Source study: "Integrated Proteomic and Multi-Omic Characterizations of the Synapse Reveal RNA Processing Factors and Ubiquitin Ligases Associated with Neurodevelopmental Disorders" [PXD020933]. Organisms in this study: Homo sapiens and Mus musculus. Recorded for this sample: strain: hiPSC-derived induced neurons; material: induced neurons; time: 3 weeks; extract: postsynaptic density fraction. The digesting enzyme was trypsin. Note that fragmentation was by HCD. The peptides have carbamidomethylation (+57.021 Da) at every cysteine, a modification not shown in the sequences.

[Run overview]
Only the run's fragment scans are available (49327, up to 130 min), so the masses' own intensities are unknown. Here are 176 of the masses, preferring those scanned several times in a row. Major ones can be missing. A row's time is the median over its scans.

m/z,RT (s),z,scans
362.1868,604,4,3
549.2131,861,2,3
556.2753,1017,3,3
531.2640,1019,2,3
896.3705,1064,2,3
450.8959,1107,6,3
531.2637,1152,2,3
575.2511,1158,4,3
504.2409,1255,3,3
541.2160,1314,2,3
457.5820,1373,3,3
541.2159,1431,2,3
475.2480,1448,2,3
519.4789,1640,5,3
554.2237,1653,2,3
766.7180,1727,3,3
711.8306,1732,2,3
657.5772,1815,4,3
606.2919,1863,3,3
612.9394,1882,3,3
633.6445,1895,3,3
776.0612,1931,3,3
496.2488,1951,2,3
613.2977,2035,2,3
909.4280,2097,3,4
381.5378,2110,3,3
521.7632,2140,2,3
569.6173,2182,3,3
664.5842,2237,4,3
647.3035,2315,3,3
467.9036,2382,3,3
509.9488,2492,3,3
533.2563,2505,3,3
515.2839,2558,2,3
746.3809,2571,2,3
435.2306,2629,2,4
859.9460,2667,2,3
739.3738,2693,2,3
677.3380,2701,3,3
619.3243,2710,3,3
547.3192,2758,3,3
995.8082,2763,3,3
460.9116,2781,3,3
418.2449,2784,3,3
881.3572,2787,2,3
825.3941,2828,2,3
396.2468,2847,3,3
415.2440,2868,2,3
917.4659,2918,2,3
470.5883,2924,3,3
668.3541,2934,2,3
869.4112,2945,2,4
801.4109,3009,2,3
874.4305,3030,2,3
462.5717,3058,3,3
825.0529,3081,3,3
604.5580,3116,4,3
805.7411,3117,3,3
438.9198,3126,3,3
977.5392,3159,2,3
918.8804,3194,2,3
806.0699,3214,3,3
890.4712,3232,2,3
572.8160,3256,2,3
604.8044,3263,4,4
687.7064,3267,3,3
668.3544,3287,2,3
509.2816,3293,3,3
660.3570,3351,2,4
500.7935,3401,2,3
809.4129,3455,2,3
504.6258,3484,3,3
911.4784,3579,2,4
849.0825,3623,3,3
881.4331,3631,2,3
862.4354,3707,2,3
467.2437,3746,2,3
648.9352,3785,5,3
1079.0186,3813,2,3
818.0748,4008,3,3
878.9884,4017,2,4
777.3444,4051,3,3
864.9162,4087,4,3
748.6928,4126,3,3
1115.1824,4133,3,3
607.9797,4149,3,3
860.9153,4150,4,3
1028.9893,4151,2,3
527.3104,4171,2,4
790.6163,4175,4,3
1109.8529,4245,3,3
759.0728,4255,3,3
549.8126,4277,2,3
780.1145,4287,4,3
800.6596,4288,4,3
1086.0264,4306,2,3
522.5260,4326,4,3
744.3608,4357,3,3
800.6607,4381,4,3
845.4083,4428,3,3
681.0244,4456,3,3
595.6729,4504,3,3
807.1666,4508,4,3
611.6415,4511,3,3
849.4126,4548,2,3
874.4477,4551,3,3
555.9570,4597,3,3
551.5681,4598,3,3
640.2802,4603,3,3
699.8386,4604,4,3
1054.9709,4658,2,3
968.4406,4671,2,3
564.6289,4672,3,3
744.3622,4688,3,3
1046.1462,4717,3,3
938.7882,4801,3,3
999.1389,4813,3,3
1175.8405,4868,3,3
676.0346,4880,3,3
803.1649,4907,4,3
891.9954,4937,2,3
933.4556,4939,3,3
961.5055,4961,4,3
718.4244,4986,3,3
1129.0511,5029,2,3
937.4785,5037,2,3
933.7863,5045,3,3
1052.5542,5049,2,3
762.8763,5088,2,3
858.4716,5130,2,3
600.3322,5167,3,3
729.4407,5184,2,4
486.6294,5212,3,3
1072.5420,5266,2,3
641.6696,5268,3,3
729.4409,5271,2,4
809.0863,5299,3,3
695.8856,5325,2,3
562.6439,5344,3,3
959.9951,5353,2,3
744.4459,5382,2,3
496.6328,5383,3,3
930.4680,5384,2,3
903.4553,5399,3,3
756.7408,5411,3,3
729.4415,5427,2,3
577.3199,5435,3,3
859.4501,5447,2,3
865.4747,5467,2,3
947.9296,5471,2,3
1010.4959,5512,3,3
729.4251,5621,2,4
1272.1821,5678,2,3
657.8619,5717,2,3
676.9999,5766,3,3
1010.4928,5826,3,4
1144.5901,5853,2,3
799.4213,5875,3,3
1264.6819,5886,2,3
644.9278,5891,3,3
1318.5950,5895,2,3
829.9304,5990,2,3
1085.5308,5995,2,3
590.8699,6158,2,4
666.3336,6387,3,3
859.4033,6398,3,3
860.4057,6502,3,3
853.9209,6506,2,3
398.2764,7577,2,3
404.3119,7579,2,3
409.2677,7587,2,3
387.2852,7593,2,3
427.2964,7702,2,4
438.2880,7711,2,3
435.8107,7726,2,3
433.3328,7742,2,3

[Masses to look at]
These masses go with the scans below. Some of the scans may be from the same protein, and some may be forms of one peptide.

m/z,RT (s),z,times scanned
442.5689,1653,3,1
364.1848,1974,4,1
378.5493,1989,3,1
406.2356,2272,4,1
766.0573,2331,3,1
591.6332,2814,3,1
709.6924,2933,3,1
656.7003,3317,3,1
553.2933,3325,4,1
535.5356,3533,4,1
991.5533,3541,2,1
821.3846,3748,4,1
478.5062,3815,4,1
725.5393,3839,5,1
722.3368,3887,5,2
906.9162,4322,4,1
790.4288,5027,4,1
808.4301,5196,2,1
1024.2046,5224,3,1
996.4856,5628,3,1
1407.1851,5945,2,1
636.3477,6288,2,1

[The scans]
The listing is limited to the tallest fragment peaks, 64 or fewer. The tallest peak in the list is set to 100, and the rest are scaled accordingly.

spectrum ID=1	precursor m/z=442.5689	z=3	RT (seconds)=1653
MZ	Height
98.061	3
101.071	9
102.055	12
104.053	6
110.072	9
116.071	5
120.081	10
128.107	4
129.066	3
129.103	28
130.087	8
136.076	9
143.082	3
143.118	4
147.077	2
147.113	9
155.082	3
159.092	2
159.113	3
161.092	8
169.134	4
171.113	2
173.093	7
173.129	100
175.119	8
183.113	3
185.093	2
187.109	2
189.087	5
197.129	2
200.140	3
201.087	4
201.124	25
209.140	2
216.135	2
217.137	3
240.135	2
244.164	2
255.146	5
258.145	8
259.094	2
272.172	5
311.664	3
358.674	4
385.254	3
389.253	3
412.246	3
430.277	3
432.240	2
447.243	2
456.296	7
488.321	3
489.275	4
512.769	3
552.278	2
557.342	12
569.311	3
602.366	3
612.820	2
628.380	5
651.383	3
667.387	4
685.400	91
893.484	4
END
Rank 1: TSLMNQYVNKK 0.90
Fragment matches: immonium Q = 101.071, immonium M = 104.053, y1-H2O = 129.103, y1-NH3 = 130.087, immonium Y = 136.076, y1 = 147.113, a2 = 161.092, b2 = 189.087, y3 = 389.253, y7++ = 447.243, y4 = 488.321, y8++ = 512.769, y9++ = 569.311, y10++ = 612.820, y5 = 651.383, y7 = 893.484
Probable co-eluting peptide: TVGATALPR, 2+, precursor 443.26. Ions: y1 = 175.119, b2 = 201.124, b3 = 258.145, y2 = 272.172, y3 = 385.254, y4 = 456.296, y5 = 557.342, y6 = 628.380, y7 = 685.400

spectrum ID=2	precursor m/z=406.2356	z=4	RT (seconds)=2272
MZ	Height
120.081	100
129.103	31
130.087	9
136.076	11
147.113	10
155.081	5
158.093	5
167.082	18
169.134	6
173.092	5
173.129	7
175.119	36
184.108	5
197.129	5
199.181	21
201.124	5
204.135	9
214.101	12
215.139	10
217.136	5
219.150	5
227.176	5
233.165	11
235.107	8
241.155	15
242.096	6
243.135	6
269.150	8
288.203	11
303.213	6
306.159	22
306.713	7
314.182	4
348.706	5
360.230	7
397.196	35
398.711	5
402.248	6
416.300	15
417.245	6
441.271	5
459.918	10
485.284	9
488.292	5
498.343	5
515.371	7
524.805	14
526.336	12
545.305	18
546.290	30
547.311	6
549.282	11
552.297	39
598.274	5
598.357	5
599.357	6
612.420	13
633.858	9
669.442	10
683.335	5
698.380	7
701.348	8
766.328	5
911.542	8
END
Rank 1: LLEAFHNQGPVIKR 0.99
Fragment matches: immonium F = 120.081, y1-NH3 = 158.093, y1 = 175.119, a2 = 199.181, b2 = 227.176, y2 = 303.213, y5++ = 306.713, y3 = 416.300, y4-NH3 = 498.343, y4 = 515.371, y9++ = 524.805, y5 = 612.420, y11++ = 633.858, y6 = 669.442, y12++ = 698.380, y8 = 911.542

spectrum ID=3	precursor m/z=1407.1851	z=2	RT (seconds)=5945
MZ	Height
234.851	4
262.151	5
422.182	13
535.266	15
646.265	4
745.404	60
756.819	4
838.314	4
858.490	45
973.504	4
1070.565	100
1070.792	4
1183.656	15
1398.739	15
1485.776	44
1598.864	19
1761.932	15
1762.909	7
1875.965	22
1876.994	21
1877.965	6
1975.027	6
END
Rank 1: GFSSTDGDAVNYISSQLPDLPILCSR as its M+1 isotope 0.99
Fragment matches: y2 = 262.151, y3 = 422.182, y4 = 535.266, y6 = 745.404, b9 = 838.314, y7 = 858.490, y8 = 973.504, y9 = 1070.565, y10 = 1183.656, y12 = 1398.739, y13 = 1485.776, y14 = 1598.864, y15 = 1761.932, y16 = 1875.965, y17 = 1975.027

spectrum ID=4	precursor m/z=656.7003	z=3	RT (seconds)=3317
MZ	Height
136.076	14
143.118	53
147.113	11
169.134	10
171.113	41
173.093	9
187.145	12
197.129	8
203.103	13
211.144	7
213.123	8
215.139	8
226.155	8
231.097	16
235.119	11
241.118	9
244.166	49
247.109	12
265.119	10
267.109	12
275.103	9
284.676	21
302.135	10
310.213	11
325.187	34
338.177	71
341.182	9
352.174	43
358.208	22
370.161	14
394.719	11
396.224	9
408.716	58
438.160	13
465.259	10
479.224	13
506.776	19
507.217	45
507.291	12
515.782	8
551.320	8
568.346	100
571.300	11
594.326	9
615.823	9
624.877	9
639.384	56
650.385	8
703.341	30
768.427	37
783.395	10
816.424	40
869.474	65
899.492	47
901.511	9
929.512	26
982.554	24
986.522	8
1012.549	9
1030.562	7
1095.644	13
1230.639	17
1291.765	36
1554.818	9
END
Rank 1: VAPEEHPILLTEAPLNPK 0.99
Fragment matches: a2 = 143.118, y1 = 147.113, b2 = 171.113, internal-LT-CO = 187.145, internal-LT-H2O = 197.129, internal-TE-CO = 203.103, internal-PI = 211.144, internal-LT = 215.139, y2-H2O = 226.155, internal-TE = 231.097, internal-HP = 235.119, y2 = 244.166, internal-EH = 267.109, y5++ = 284.676, internal-TEA = 302.135, internal-PLN = 325.187, y3-NH3 = 341.182, y3 = 358.208, internal-APLN = 396.224, y5-NH3 = 551.320, y5 = 568.346, y6 = 639.384, internal-PEEHPI = 703.341, y7 = 768.427, y8 = 869.474, y16++ = 899.492, y9 = 982.554, b9 = 986.522, y10 = 1095.644

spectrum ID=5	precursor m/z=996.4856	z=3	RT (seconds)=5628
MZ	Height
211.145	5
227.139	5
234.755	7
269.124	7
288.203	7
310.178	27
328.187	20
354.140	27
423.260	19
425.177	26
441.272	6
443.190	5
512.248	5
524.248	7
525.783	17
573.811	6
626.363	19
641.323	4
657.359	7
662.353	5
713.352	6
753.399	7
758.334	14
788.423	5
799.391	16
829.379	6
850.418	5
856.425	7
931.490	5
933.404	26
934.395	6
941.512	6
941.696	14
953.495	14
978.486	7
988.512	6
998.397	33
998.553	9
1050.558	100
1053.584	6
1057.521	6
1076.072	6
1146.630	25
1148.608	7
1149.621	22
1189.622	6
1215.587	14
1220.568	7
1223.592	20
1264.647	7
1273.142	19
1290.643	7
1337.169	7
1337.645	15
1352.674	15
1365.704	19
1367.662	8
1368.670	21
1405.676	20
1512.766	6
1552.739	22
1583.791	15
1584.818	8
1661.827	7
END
Rank 1: EGGAGAVDEDDFIKAFTDVPSIQIYSSR 0.90
Fragment matches: b5-H2O = 354.140, b6-H2O = 425.177, b6 = 443.190, y4 = 512.248, b7-H2O = 524.248, y9++ = 525.783, y6 = 753.399, y8 = 953.495, y9 = 1050.558, y10 = 1149.621, y21++ = 1223.592, y11 = 1264.647, y22++ = 1273.142, y24++ = 1337.169, y12 = 1365.704, y13 = 1512.766, y14 = 1583.791

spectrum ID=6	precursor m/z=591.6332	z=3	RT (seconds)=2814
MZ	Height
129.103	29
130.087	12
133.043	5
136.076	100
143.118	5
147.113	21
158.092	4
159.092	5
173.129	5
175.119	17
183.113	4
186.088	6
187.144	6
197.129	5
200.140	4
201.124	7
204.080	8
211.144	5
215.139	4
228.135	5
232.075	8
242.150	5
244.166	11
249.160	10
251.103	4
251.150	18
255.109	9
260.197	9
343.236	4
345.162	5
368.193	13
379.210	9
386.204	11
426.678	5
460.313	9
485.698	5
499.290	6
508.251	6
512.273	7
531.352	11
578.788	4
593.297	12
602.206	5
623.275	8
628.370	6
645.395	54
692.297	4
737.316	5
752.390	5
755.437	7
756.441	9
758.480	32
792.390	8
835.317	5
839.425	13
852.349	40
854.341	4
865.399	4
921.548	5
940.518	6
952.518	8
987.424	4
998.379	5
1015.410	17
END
Rank 1: LHQEDNDYINASLIK 0.99
Fragment matches: y1-H2O = 129.103, y1-NH3 = 130.087, immonium Y = 136.076, y1 = 147.113, internal-NA-CO = 158.092, internal-SL-CO = 173.129, internal-SL-H2O = 183.113, internal-NA = 186.088, y3++ = 187.144, internal-IN-CO = 200.140, internal-SL = 201.124, internal-IN = 228.135, b2 = 251.150, y2 = 260.197, b3 = 379.210, internal-INAS = 386.204, b7++ = 426.678, y4 = 460.313, b4 = 508.251, y5 = 531.352, b5 = 623.275, y6-NH3 = 628.370, y6 = 645.395, b12-NH3++ = 692.297, b6 = 737.316, y7 = 758.480, b7-NH3 = 835.317, b7 = 852.349, y8 = 921.548, a8 = 987.424, b8-NH3 = 998.379, b8 = 1015.410

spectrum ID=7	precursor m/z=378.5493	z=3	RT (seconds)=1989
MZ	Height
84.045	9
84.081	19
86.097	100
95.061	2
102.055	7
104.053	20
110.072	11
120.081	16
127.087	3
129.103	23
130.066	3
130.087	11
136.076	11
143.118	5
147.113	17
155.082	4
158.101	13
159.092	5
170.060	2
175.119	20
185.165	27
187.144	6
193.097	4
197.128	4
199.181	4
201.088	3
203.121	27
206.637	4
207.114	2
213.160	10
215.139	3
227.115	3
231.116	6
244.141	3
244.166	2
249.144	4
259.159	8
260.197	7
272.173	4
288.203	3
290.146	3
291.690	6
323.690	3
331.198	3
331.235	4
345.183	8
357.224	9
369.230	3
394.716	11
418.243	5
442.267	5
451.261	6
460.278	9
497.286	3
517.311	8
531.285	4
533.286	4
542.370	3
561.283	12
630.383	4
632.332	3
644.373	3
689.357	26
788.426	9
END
Rank 1: SRLM(+15.99)GLEALK 0.99
Fragment matches: immonium E-H2O = 84.045, immonium K-NH3 = 84.081, immonium L/I = 86.097, immonium E = 102.055, immonium M = 104.053, y1-H2O = 129.103, y1-NH3 = 130.087, y1 = 147.113, b2-NH3 = 227.115, b2 = 244.141, y2 = 260.197, y3 = 331.235, b3 = 357.224, y4-H2O = 442.267, y4 = 460.278, b5-CH4SO = 497.286, a5 = 533.286, b5 = 561.283, y6 = 630.383

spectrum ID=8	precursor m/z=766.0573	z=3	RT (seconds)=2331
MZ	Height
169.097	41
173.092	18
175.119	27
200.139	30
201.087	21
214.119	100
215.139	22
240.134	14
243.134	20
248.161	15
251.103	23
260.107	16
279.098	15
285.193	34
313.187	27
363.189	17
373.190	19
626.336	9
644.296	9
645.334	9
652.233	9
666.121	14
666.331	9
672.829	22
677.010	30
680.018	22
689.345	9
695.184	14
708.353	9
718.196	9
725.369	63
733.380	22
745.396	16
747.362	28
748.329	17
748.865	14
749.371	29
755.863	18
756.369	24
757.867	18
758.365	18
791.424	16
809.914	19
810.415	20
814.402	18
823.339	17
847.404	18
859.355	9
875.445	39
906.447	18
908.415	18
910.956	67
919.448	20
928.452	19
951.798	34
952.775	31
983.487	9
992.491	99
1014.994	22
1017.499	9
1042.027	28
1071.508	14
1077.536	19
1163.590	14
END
Rank 1: AAAVYAMEINVEKDKQTGETK 0.99
Fragment matches: b3 = 214.119, y2 = 248.161, a4 = 285.193, b4 = 313.187, y13++ = 745.396, y7 = 791.424, y14++ = 809.914, y14++ isotope = 810.415, y15++ = 875.445, y8 = 906.447, y16++ = 910.956, y17-H2O++ = 983.487, y17++ = 992.491, y18++ = 1042.027, y19++ = 1077.536, y10 = 1163.590

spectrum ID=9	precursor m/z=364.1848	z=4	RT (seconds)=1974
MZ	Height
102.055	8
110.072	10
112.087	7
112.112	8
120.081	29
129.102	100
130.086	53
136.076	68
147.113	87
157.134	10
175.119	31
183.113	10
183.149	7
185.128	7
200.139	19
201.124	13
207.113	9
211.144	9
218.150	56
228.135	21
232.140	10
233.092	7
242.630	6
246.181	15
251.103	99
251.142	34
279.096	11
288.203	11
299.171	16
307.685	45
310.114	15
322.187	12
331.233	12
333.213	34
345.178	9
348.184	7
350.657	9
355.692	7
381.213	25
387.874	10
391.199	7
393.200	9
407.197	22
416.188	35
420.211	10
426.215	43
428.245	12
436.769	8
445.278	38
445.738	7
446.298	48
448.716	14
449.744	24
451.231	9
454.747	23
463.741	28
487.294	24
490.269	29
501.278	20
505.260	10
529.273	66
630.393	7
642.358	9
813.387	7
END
Rank 1: KWM(+15.99)LTTLACDAK 0.40
Fragment matches: y1-H2O = 129.102, y1-NH3 = 130.086, y1 = 147.113, y2-H2O = 200.139, y2-NH3 = 201.124, y2 = 218.150, prec-CH4SO++++ = 348.184, b7++ = 445.738
Probable co-eluting peptide: SGRDLINLAK, 3+, precursor 362.88. Ions: y3 = 331.233, b4 = 416.188, y4 = 445.278, b5 = 529.273, b6 = 642.358

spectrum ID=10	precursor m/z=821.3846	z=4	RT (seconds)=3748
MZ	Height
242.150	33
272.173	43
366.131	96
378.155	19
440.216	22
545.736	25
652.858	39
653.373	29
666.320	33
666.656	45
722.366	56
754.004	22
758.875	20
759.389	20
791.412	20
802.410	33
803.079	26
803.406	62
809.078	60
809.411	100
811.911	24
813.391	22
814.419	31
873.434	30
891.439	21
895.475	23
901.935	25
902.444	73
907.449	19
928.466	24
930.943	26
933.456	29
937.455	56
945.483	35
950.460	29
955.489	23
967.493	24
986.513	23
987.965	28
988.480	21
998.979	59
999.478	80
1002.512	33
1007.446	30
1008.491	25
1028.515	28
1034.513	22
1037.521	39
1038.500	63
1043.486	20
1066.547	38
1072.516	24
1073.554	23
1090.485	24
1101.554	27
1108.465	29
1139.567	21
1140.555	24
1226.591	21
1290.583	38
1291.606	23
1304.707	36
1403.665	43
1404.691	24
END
Rank 1: M(+15.99)MVDKDGDVTVTNDGATILSMM(+15.99)DVDHQIAK 0.55; else MM(+15.99)VDKDGDVTVTNDGATILSMM(+15.99)DVDHQIAK 0.25; else M(+15.99)MVDKDGDVTVTNDGATILSM(+15.99)MDVDHQIAK 0.05
Fragment matches (best match): b3 = 378.155, b10-H2O++ = 545.736, y13++ = 758.875, y14++ = 809.411, y16++ = 873.434, y8-H2O = 907.449, y17++ = 930.943, y18++ = 987.965, y19++ = 1038.500, y9 = 1072.516, b10 = 1108.465, y11-CH4SO = 1226.591, y11 = 1290.583, y12 = 1403.665

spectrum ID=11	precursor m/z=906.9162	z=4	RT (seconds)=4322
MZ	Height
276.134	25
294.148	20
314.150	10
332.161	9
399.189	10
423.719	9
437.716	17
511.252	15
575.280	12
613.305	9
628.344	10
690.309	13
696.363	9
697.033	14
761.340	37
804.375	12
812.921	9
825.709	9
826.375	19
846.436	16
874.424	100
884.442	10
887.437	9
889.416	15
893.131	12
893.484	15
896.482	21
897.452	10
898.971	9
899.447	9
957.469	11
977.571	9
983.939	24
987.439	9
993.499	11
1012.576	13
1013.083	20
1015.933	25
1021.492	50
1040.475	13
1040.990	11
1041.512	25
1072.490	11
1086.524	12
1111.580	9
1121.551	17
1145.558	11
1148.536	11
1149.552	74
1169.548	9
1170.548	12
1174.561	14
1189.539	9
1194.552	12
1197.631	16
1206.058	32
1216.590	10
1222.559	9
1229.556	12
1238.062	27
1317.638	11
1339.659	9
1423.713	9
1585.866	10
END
Rank 1: FRCPEALFQPCFLGMESCGIHETTFNSIM(+15.99)K as its M+1 isotope 0.90
Fragment matches: internal-FQ = 276.134, y2 = 294.148, b7++ = 437.716, b8++ = 511.252, b9++ = 575.280, b5 = 690.309, b6 = 761.340, y21+++ = 825.709, a7 = 846.436, b7 = 874.424, y8 = 957.469, b16-NH3++ = 983.939, a8 = 993.499, b8 = 1021.492, y9 = 1086.524, a9 = 1121.551, b9 = 1149.552, y21++ = 1238.062

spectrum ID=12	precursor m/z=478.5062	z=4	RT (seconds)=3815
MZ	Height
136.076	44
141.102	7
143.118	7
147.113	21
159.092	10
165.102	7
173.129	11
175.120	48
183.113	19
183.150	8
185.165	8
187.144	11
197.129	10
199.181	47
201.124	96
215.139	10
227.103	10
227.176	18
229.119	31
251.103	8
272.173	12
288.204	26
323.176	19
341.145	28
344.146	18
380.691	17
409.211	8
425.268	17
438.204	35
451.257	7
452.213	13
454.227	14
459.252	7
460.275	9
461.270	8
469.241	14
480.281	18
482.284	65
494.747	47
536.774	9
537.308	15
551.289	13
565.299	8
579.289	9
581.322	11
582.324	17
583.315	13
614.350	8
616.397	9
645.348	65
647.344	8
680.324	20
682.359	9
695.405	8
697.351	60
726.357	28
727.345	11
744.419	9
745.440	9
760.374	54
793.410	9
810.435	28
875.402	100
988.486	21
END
Rank 1: DLKPENILLDDYGHIR 0.99
Fragment matches: immonium Y = 136.076, y1 = 175.120, internal-IL-CO = 199.181, a2 = 201.124, internal-PE = 227.103, internal-IL = 227.176, b2 = 229.119, y2 = 288.204, y5++ = 323.176, internal-PEN = 341.145, internal-LDD = 344.146, y6++ = 380.691, y3 = 425.268, y7++ = 438.204, internal-PENI = 454.227, internal-KPEN = 469.241, y4 = 482.284, y8++ = 494.747, y9++ = 551.289, b5-H2O = 565.299, b5 = 583.315, y5 = 645.348, b6-NH3 = 680.324, b6 = 697.351, y6 = 760.374, b7-NH3 = 793.410, b7 = 810.435, y7 = 875.402, y8 = 988.486

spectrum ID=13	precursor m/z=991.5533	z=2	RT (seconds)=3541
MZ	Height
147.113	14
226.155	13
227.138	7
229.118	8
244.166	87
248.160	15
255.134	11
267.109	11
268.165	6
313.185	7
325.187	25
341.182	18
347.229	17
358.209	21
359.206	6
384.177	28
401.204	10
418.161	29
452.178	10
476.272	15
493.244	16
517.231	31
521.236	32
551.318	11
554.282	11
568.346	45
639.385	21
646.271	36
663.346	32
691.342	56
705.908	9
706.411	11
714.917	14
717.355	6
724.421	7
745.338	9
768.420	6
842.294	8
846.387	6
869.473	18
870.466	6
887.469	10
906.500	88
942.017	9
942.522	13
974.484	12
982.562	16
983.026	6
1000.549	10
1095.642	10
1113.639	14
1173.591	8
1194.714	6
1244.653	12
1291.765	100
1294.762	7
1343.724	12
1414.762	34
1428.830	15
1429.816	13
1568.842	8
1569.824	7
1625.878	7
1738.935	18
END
Rank 1: VAPE(+14.02)EHPILLTEAPLNPK 0.45; else VAPEE(+14.02)HPILLTEAPLNPK 0.45
Fragment matches (best match): y1 = 147.113, y2-H2O = 226.155, y2-NH3 = 227.138, y2 = 244.166, internal-EH = 267.109, b3 = 268.165, internal-PLN = 325.187, y3-NH3 = 341.182, y3 = 358.209, y5-NH3 = 551.318, y5 = 568.346, y6 = 639.385, internal-PE(+14.02)EHPI = 717.355, y7 = 768.420, y8 = 869.473, b8 = 887.469, y16++ = 906.500, y17++ = 942.017, y17++ isotope = 942.522, y9 = 982.562, b9 = 1000.549, y10 = 1095.642, b10 = 1113.639, b12 = 1343.724, b13 = 1414.762, b16 = 1738.935

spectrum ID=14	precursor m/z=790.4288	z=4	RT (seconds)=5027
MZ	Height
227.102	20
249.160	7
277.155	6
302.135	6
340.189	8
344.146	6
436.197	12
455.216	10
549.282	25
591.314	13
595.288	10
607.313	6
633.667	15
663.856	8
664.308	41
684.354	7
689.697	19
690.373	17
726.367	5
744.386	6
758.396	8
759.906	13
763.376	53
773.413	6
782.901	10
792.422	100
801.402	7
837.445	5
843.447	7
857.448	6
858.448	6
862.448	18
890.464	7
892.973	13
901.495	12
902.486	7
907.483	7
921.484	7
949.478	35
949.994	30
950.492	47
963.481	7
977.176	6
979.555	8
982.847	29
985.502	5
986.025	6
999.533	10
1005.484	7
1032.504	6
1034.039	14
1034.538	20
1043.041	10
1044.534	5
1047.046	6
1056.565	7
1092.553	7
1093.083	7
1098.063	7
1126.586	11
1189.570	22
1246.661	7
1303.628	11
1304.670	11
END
Rank 1: none found
A peptide near this m/z would explain some peaks: SDVLETVVLINPSDEAVSTEVR, 3+, precursor 791.42. Ions: b3 = 302.135, y5 = 591.314, b8 = 843.447, y8 = 890.464, y9 = 1005.484, y11 = 1189.570

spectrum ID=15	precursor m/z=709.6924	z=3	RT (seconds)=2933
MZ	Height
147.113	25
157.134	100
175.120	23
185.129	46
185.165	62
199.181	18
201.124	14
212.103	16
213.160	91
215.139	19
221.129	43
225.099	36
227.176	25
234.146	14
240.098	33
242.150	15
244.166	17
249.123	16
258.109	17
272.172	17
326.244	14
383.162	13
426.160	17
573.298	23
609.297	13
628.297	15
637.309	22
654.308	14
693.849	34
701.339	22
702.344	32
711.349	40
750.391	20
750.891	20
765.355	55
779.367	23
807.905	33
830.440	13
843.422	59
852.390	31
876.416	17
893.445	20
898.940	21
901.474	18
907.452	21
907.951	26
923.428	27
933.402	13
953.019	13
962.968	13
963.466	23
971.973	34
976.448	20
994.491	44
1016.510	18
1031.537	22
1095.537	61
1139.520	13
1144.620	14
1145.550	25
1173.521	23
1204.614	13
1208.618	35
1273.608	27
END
Rank 1: AIEQADLLQEDAKEAETPR 0.99
Fragment matches: a2 = 157.134, y1 = 175.120, b2 = 185.129, y2 = 272.172, y5 = 573.298, b6 = 628.297, y11++ = 637.309, y12++ = 693.849, y6 = 702.344, y13++ = 750.391, y13++ isotope = 750.891, y14++ = 807.905, y7 = 830.440, y15++ = 843.422, y16-NH3++ = 898.940, y8 = 901.474, y16++ = 907.452, y16++ isotope = 907.951, y17-H2O++ = 962.968, y17-NH3++ = 963.466, y17++ = 971.973, y9 = 1016.510, y10 = 1145.550, y11 = 1273.608

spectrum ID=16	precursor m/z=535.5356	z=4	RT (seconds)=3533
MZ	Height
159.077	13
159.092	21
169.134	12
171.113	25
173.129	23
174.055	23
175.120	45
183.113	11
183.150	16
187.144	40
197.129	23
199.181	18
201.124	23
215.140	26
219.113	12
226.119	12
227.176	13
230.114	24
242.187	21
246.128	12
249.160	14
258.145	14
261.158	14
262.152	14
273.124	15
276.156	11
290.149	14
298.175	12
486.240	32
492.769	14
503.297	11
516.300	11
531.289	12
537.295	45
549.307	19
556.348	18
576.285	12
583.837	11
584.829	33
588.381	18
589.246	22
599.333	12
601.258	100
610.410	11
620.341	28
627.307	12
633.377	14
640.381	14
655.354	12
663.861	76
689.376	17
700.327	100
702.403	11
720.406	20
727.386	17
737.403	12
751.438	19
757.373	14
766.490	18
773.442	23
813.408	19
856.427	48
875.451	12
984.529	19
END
Rank 1: DRDVDVLSAALKEQLSHSR 0.99
Fragment matches: internal-SA = 159.077, internal-LS-CO = 173.129, y1 = 175.120, internal-LS-H2O = 183.113, internal-LS = 201.124, internal-SAA = 230.114, internal-LK = 242.187, internal-KE = 258.145, y2 = 262.152, b4 = 486.240, y8++ = 492.769, y9++ = 549.307, y10++ = 584.829, y5 = 599.333, b5 = 601.258, y11++ = 620.341, y12-NH3++ = 655.354, y12++ = 663.861, b6 = 700.327, y13++ = 720.406, y6 = 727.386, b7 = 813.408, y7 = 856.427, y8 = 984.529

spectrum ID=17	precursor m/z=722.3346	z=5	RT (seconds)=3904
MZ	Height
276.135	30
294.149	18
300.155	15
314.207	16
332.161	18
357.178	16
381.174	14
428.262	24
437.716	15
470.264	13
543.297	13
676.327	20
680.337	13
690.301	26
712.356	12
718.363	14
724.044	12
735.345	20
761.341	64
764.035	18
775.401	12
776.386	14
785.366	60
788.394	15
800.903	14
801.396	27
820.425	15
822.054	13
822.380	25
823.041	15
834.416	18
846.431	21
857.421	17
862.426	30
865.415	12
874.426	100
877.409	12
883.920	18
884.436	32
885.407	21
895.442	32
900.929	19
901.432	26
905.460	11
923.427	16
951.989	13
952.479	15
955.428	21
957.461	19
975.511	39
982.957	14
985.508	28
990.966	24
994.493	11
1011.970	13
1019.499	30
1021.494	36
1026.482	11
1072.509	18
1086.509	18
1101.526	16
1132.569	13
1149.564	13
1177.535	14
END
Rank 1: FRCPEALFQPCFLGMESCGIHETTFNSIMK 0.60
Fragment matches: b6++ = 381.174, b7++ = 437.716, y12-H2O++ = 680.337, b5 = 690.301, b6 = 761.341, a7 = 846.431, b7 = 874.426, b8 = 1021.494, b9 = 1149.564

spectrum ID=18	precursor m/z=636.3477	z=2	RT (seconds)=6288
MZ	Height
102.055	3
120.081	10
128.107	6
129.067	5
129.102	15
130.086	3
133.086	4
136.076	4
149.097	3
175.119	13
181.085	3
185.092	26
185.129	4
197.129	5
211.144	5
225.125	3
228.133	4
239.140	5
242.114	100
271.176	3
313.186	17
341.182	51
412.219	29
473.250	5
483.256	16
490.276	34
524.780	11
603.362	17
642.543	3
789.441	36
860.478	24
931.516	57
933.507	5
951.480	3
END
Rank 1: (+42.01)-AAGVAAWLPFAR 0.99
Fragment matches: immonium F = 120.081, internal-AG = 129.067, y1 = 175.119, b2 = 185.092, internal-LP = 211.144, internal-AGV = 228.133, b3 = 242.114, a4 = 313.186, b4 = 341.182, b5 = 412.219, y4-NH3 = 473.250, b6 = 483.256, y4 = 490.276, y5 = 603.362, y6 = 789.441, y7 = 860.478, y8 = 931.516

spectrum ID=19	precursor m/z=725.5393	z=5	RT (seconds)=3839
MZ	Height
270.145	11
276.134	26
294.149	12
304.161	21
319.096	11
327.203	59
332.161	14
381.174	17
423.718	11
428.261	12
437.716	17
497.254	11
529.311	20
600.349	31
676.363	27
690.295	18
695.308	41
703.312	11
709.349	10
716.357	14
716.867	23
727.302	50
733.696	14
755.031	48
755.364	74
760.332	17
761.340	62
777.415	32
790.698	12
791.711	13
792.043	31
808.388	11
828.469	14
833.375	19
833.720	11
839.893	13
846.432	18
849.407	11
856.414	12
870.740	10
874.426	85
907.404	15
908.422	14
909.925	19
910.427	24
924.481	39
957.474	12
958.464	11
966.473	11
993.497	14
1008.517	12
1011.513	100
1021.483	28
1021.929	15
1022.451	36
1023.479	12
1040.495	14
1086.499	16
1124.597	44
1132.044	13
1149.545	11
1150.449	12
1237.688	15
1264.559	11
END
Rank 1: FRCPEALFQPCFLGMESCGIHETTFNSIM(+15.99)K 0.90
Fragment matches: y2 = 294.149, b6++ = 381.174, b7++ = 437.716, b5 = 690.295, b11-NH3++ = 695.308, y6 = 755.364, b6 = 761.340, a7 = 846.432, y7 = 856.414, b7 = 874.426, y8 = 957.474, a8 = 993.497, b8 = 1021.483, y9 = 1086.499, b9 = 1149.545
Probable co-eluting peptide: VNLLSFTGSTQVGK, 2+, precursor 725.90. Ions: b3 = 327.203, y7 = 676.363, y9 = 924.481, y10 = 1011.513, y11 = 1124.597

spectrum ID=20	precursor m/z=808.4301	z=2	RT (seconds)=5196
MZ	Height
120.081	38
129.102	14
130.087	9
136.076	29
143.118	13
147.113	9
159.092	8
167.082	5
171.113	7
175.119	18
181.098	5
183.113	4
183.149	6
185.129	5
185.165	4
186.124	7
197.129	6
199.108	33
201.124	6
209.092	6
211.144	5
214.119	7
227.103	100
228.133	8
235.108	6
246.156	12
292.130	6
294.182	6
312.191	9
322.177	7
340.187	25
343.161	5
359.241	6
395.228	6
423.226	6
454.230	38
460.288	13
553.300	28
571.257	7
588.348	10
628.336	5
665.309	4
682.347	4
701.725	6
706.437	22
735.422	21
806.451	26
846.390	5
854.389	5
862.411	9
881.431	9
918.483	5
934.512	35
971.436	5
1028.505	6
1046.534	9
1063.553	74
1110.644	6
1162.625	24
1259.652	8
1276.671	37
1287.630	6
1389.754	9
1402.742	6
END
Rank 1: (+26.02)-EAINVEQAFQTIAR 0.90
Fragment matches: immonium F = 120.081, y1 = 175.119, internal-AI = 185.129, internal-NV-CO = 186.124, a2 = 199.108, b2-H2O = 209.092, internal-NV = 214.119, b2 = 227.103, internal-IN = 228.133, y2 = 246.156, a3 = 312.191, b3-H2O = 322.177, b3 = 340.187, internal-NVE = 343.161, y3 = 359.241, b4 = 454.230, y4 = 460.288, b5 = 553.300, y5 = 588.348, b6-NH3 = 665.309, b6 = 682.347, y6 = 735.422, y7 = 806.451, b8 = 881.431, y8 = 934.512, b9 = 1028.505, y9-NH3 = 1046.534, y9 = 1063.553, y10 = 1162.625, y11 = 1276.671, y12 = 1389.754

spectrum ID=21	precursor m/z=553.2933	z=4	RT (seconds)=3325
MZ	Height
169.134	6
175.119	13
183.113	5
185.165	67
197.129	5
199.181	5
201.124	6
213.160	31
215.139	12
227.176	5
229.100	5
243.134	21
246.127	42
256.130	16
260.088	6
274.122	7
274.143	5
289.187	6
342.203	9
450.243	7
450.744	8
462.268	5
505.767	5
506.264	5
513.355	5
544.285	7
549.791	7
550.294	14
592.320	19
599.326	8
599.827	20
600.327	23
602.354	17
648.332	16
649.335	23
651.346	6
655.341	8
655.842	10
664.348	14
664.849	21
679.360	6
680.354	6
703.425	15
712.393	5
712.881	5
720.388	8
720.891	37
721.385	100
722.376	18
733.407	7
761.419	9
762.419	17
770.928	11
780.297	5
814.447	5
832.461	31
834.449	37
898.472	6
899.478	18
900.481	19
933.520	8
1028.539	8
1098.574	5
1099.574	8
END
Rank 1: unknown

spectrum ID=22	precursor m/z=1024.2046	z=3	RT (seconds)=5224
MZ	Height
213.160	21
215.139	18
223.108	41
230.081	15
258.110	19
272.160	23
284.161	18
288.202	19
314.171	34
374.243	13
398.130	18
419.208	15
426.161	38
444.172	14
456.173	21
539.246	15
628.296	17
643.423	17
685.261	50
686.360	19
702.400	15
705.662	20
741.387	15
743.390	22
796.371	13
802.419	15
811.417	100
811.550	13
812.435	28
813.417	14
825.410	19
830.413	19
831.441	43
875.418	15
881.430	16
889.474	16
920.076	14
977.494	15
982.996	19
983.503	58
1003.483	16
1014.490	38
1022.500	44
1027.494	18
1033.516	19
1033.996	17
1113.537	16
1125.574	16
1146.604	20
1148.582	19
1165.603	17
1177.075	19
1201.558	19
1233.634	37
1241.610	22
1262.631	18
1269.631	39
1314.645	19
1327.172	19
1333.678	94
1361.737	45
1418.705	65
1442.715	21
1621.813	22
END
Rank 1: AIEQADLLQEDAKEAETPRSVLEEIGLT as its M+2 isotope 0.80
Fragment matches: y2-H2O = 215.139, y3-H2O = 272.160, b3 = 314.171, internal-EQAD = 444.172, b6 = 628.296, b7 = 741.387, b15++ = 813.417, y23-H2O++ = 1269.631, b24++ = 1333.678, b26++ = 1418.705, y26++ = 1442.715

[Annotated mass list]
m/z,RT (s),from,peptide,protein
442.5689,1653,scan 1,TSLMNQYVNKK,RAB7A
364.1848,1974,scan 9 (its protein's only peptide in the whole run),KWM(+15.99)LTTLACDAK (only a guess),"DISP3, if the peptide is right (rests on one peptide)"
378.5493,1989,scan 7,SRLM(+15.99)GLEALK,CCT5
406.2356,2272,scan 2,LLEAFHNQGPVIKR,MRPS7
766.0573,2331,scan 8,AAAVYAMEINVEKDKQTGETK,PALM2AKAP2
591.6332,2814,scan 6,LHQEDNDYINASLIK,PTPN1
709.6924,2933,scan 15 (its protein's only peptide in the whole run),AIEQADLLQEDAKEAETPR,Ap1s2 (rests on one peptide)
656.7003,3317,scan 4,VAPEEHPILLTEAPLNPK,POTEE (or a close relative)
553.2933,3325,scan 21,unknown,-
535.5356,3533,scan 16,DRDVDVLSAALKEQLSHSR,CCDC51
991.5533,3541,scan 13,VAPE(+14.02)EHPILLTEAPLNPK (site uncertain),POTEE (or a close relative)
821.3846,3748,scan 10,M(+15.99)MVDKDGDVTVTNDGATILSMM(+15.99)DVDHQIAK (site uncertain),CCT5
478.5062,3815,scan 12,DLKPENILLDDYGHIR,GRK5
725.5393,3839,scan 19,FRCPEALFQPCFLGMESCGIHETTFNSIM(+15.99)K,POTEE (or a close relative)
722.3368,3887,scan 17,FRCPEALFQPCFLGMESCGIHETTFNSIMK (uncertain),"POTEE (or a close relative), if the peptide is right"
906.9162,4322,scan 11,FRCPEALFQPCFLGMESCGIHETTFNSIM(+15.99)K as its M+1 isotope,POTEE (or a close relative)
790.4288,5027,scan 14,unknown,-
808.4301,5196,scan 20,(+26.02)-EAINVEQAFQTIAR,RAB7A
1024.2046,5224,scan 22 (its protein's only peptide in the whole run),AIEQADLLQEDAKEAETPRSVLEEIGLT as its M+2 isotope (uncertain),"Ap1s2, if the peptide is right (rests on one peptide)"
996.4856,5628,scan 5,EGGAGAVDEDDFIKAFTDVPSIQIYSSR,CLASP2
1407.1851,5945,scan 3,GFSSTDGDAVNYISSQLPDLPILCSR as its M+1 isotope,PALM2AKAP2 (or a close relative)
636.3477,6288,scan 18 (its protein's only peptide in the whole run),(+42.01)-AAGVAAWLPFAR,KCND2 (or a close relative) (rests on one peptide)

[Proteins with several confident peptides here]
- Scans 1 and 20: 2 peptides of Ras-related protein Rab-7a (RAB7A, P51149). These scans cover residues 22-32 and 158-171 of its 207 residues.
- Scans 3 and 8: 2 peptides of Isoform 6 of PALM2-AKAP2 fusion protein (PALM2AKAP2, Q9Y2D5-8). These scans cover residues 125-150 and 164-184 of its 411 residues. 1 of the peptides could also come from a close relative.
- Scans 4, 11, 13 and 19: 2 peptides of POTE ankyrin domain family member E (POTEE, Q6S8J3). These scans cover residues 796-813 and 955-984 of its 1075 residues. Each could also come from a close relative. Scan 17 may belong here too.
- Scans 7 and 10: 2 peptides of T-complex protein 1 subunit epsilon (CCT5, P48643). These scans cover residues 26-35 and 60-89 of its 541 residues.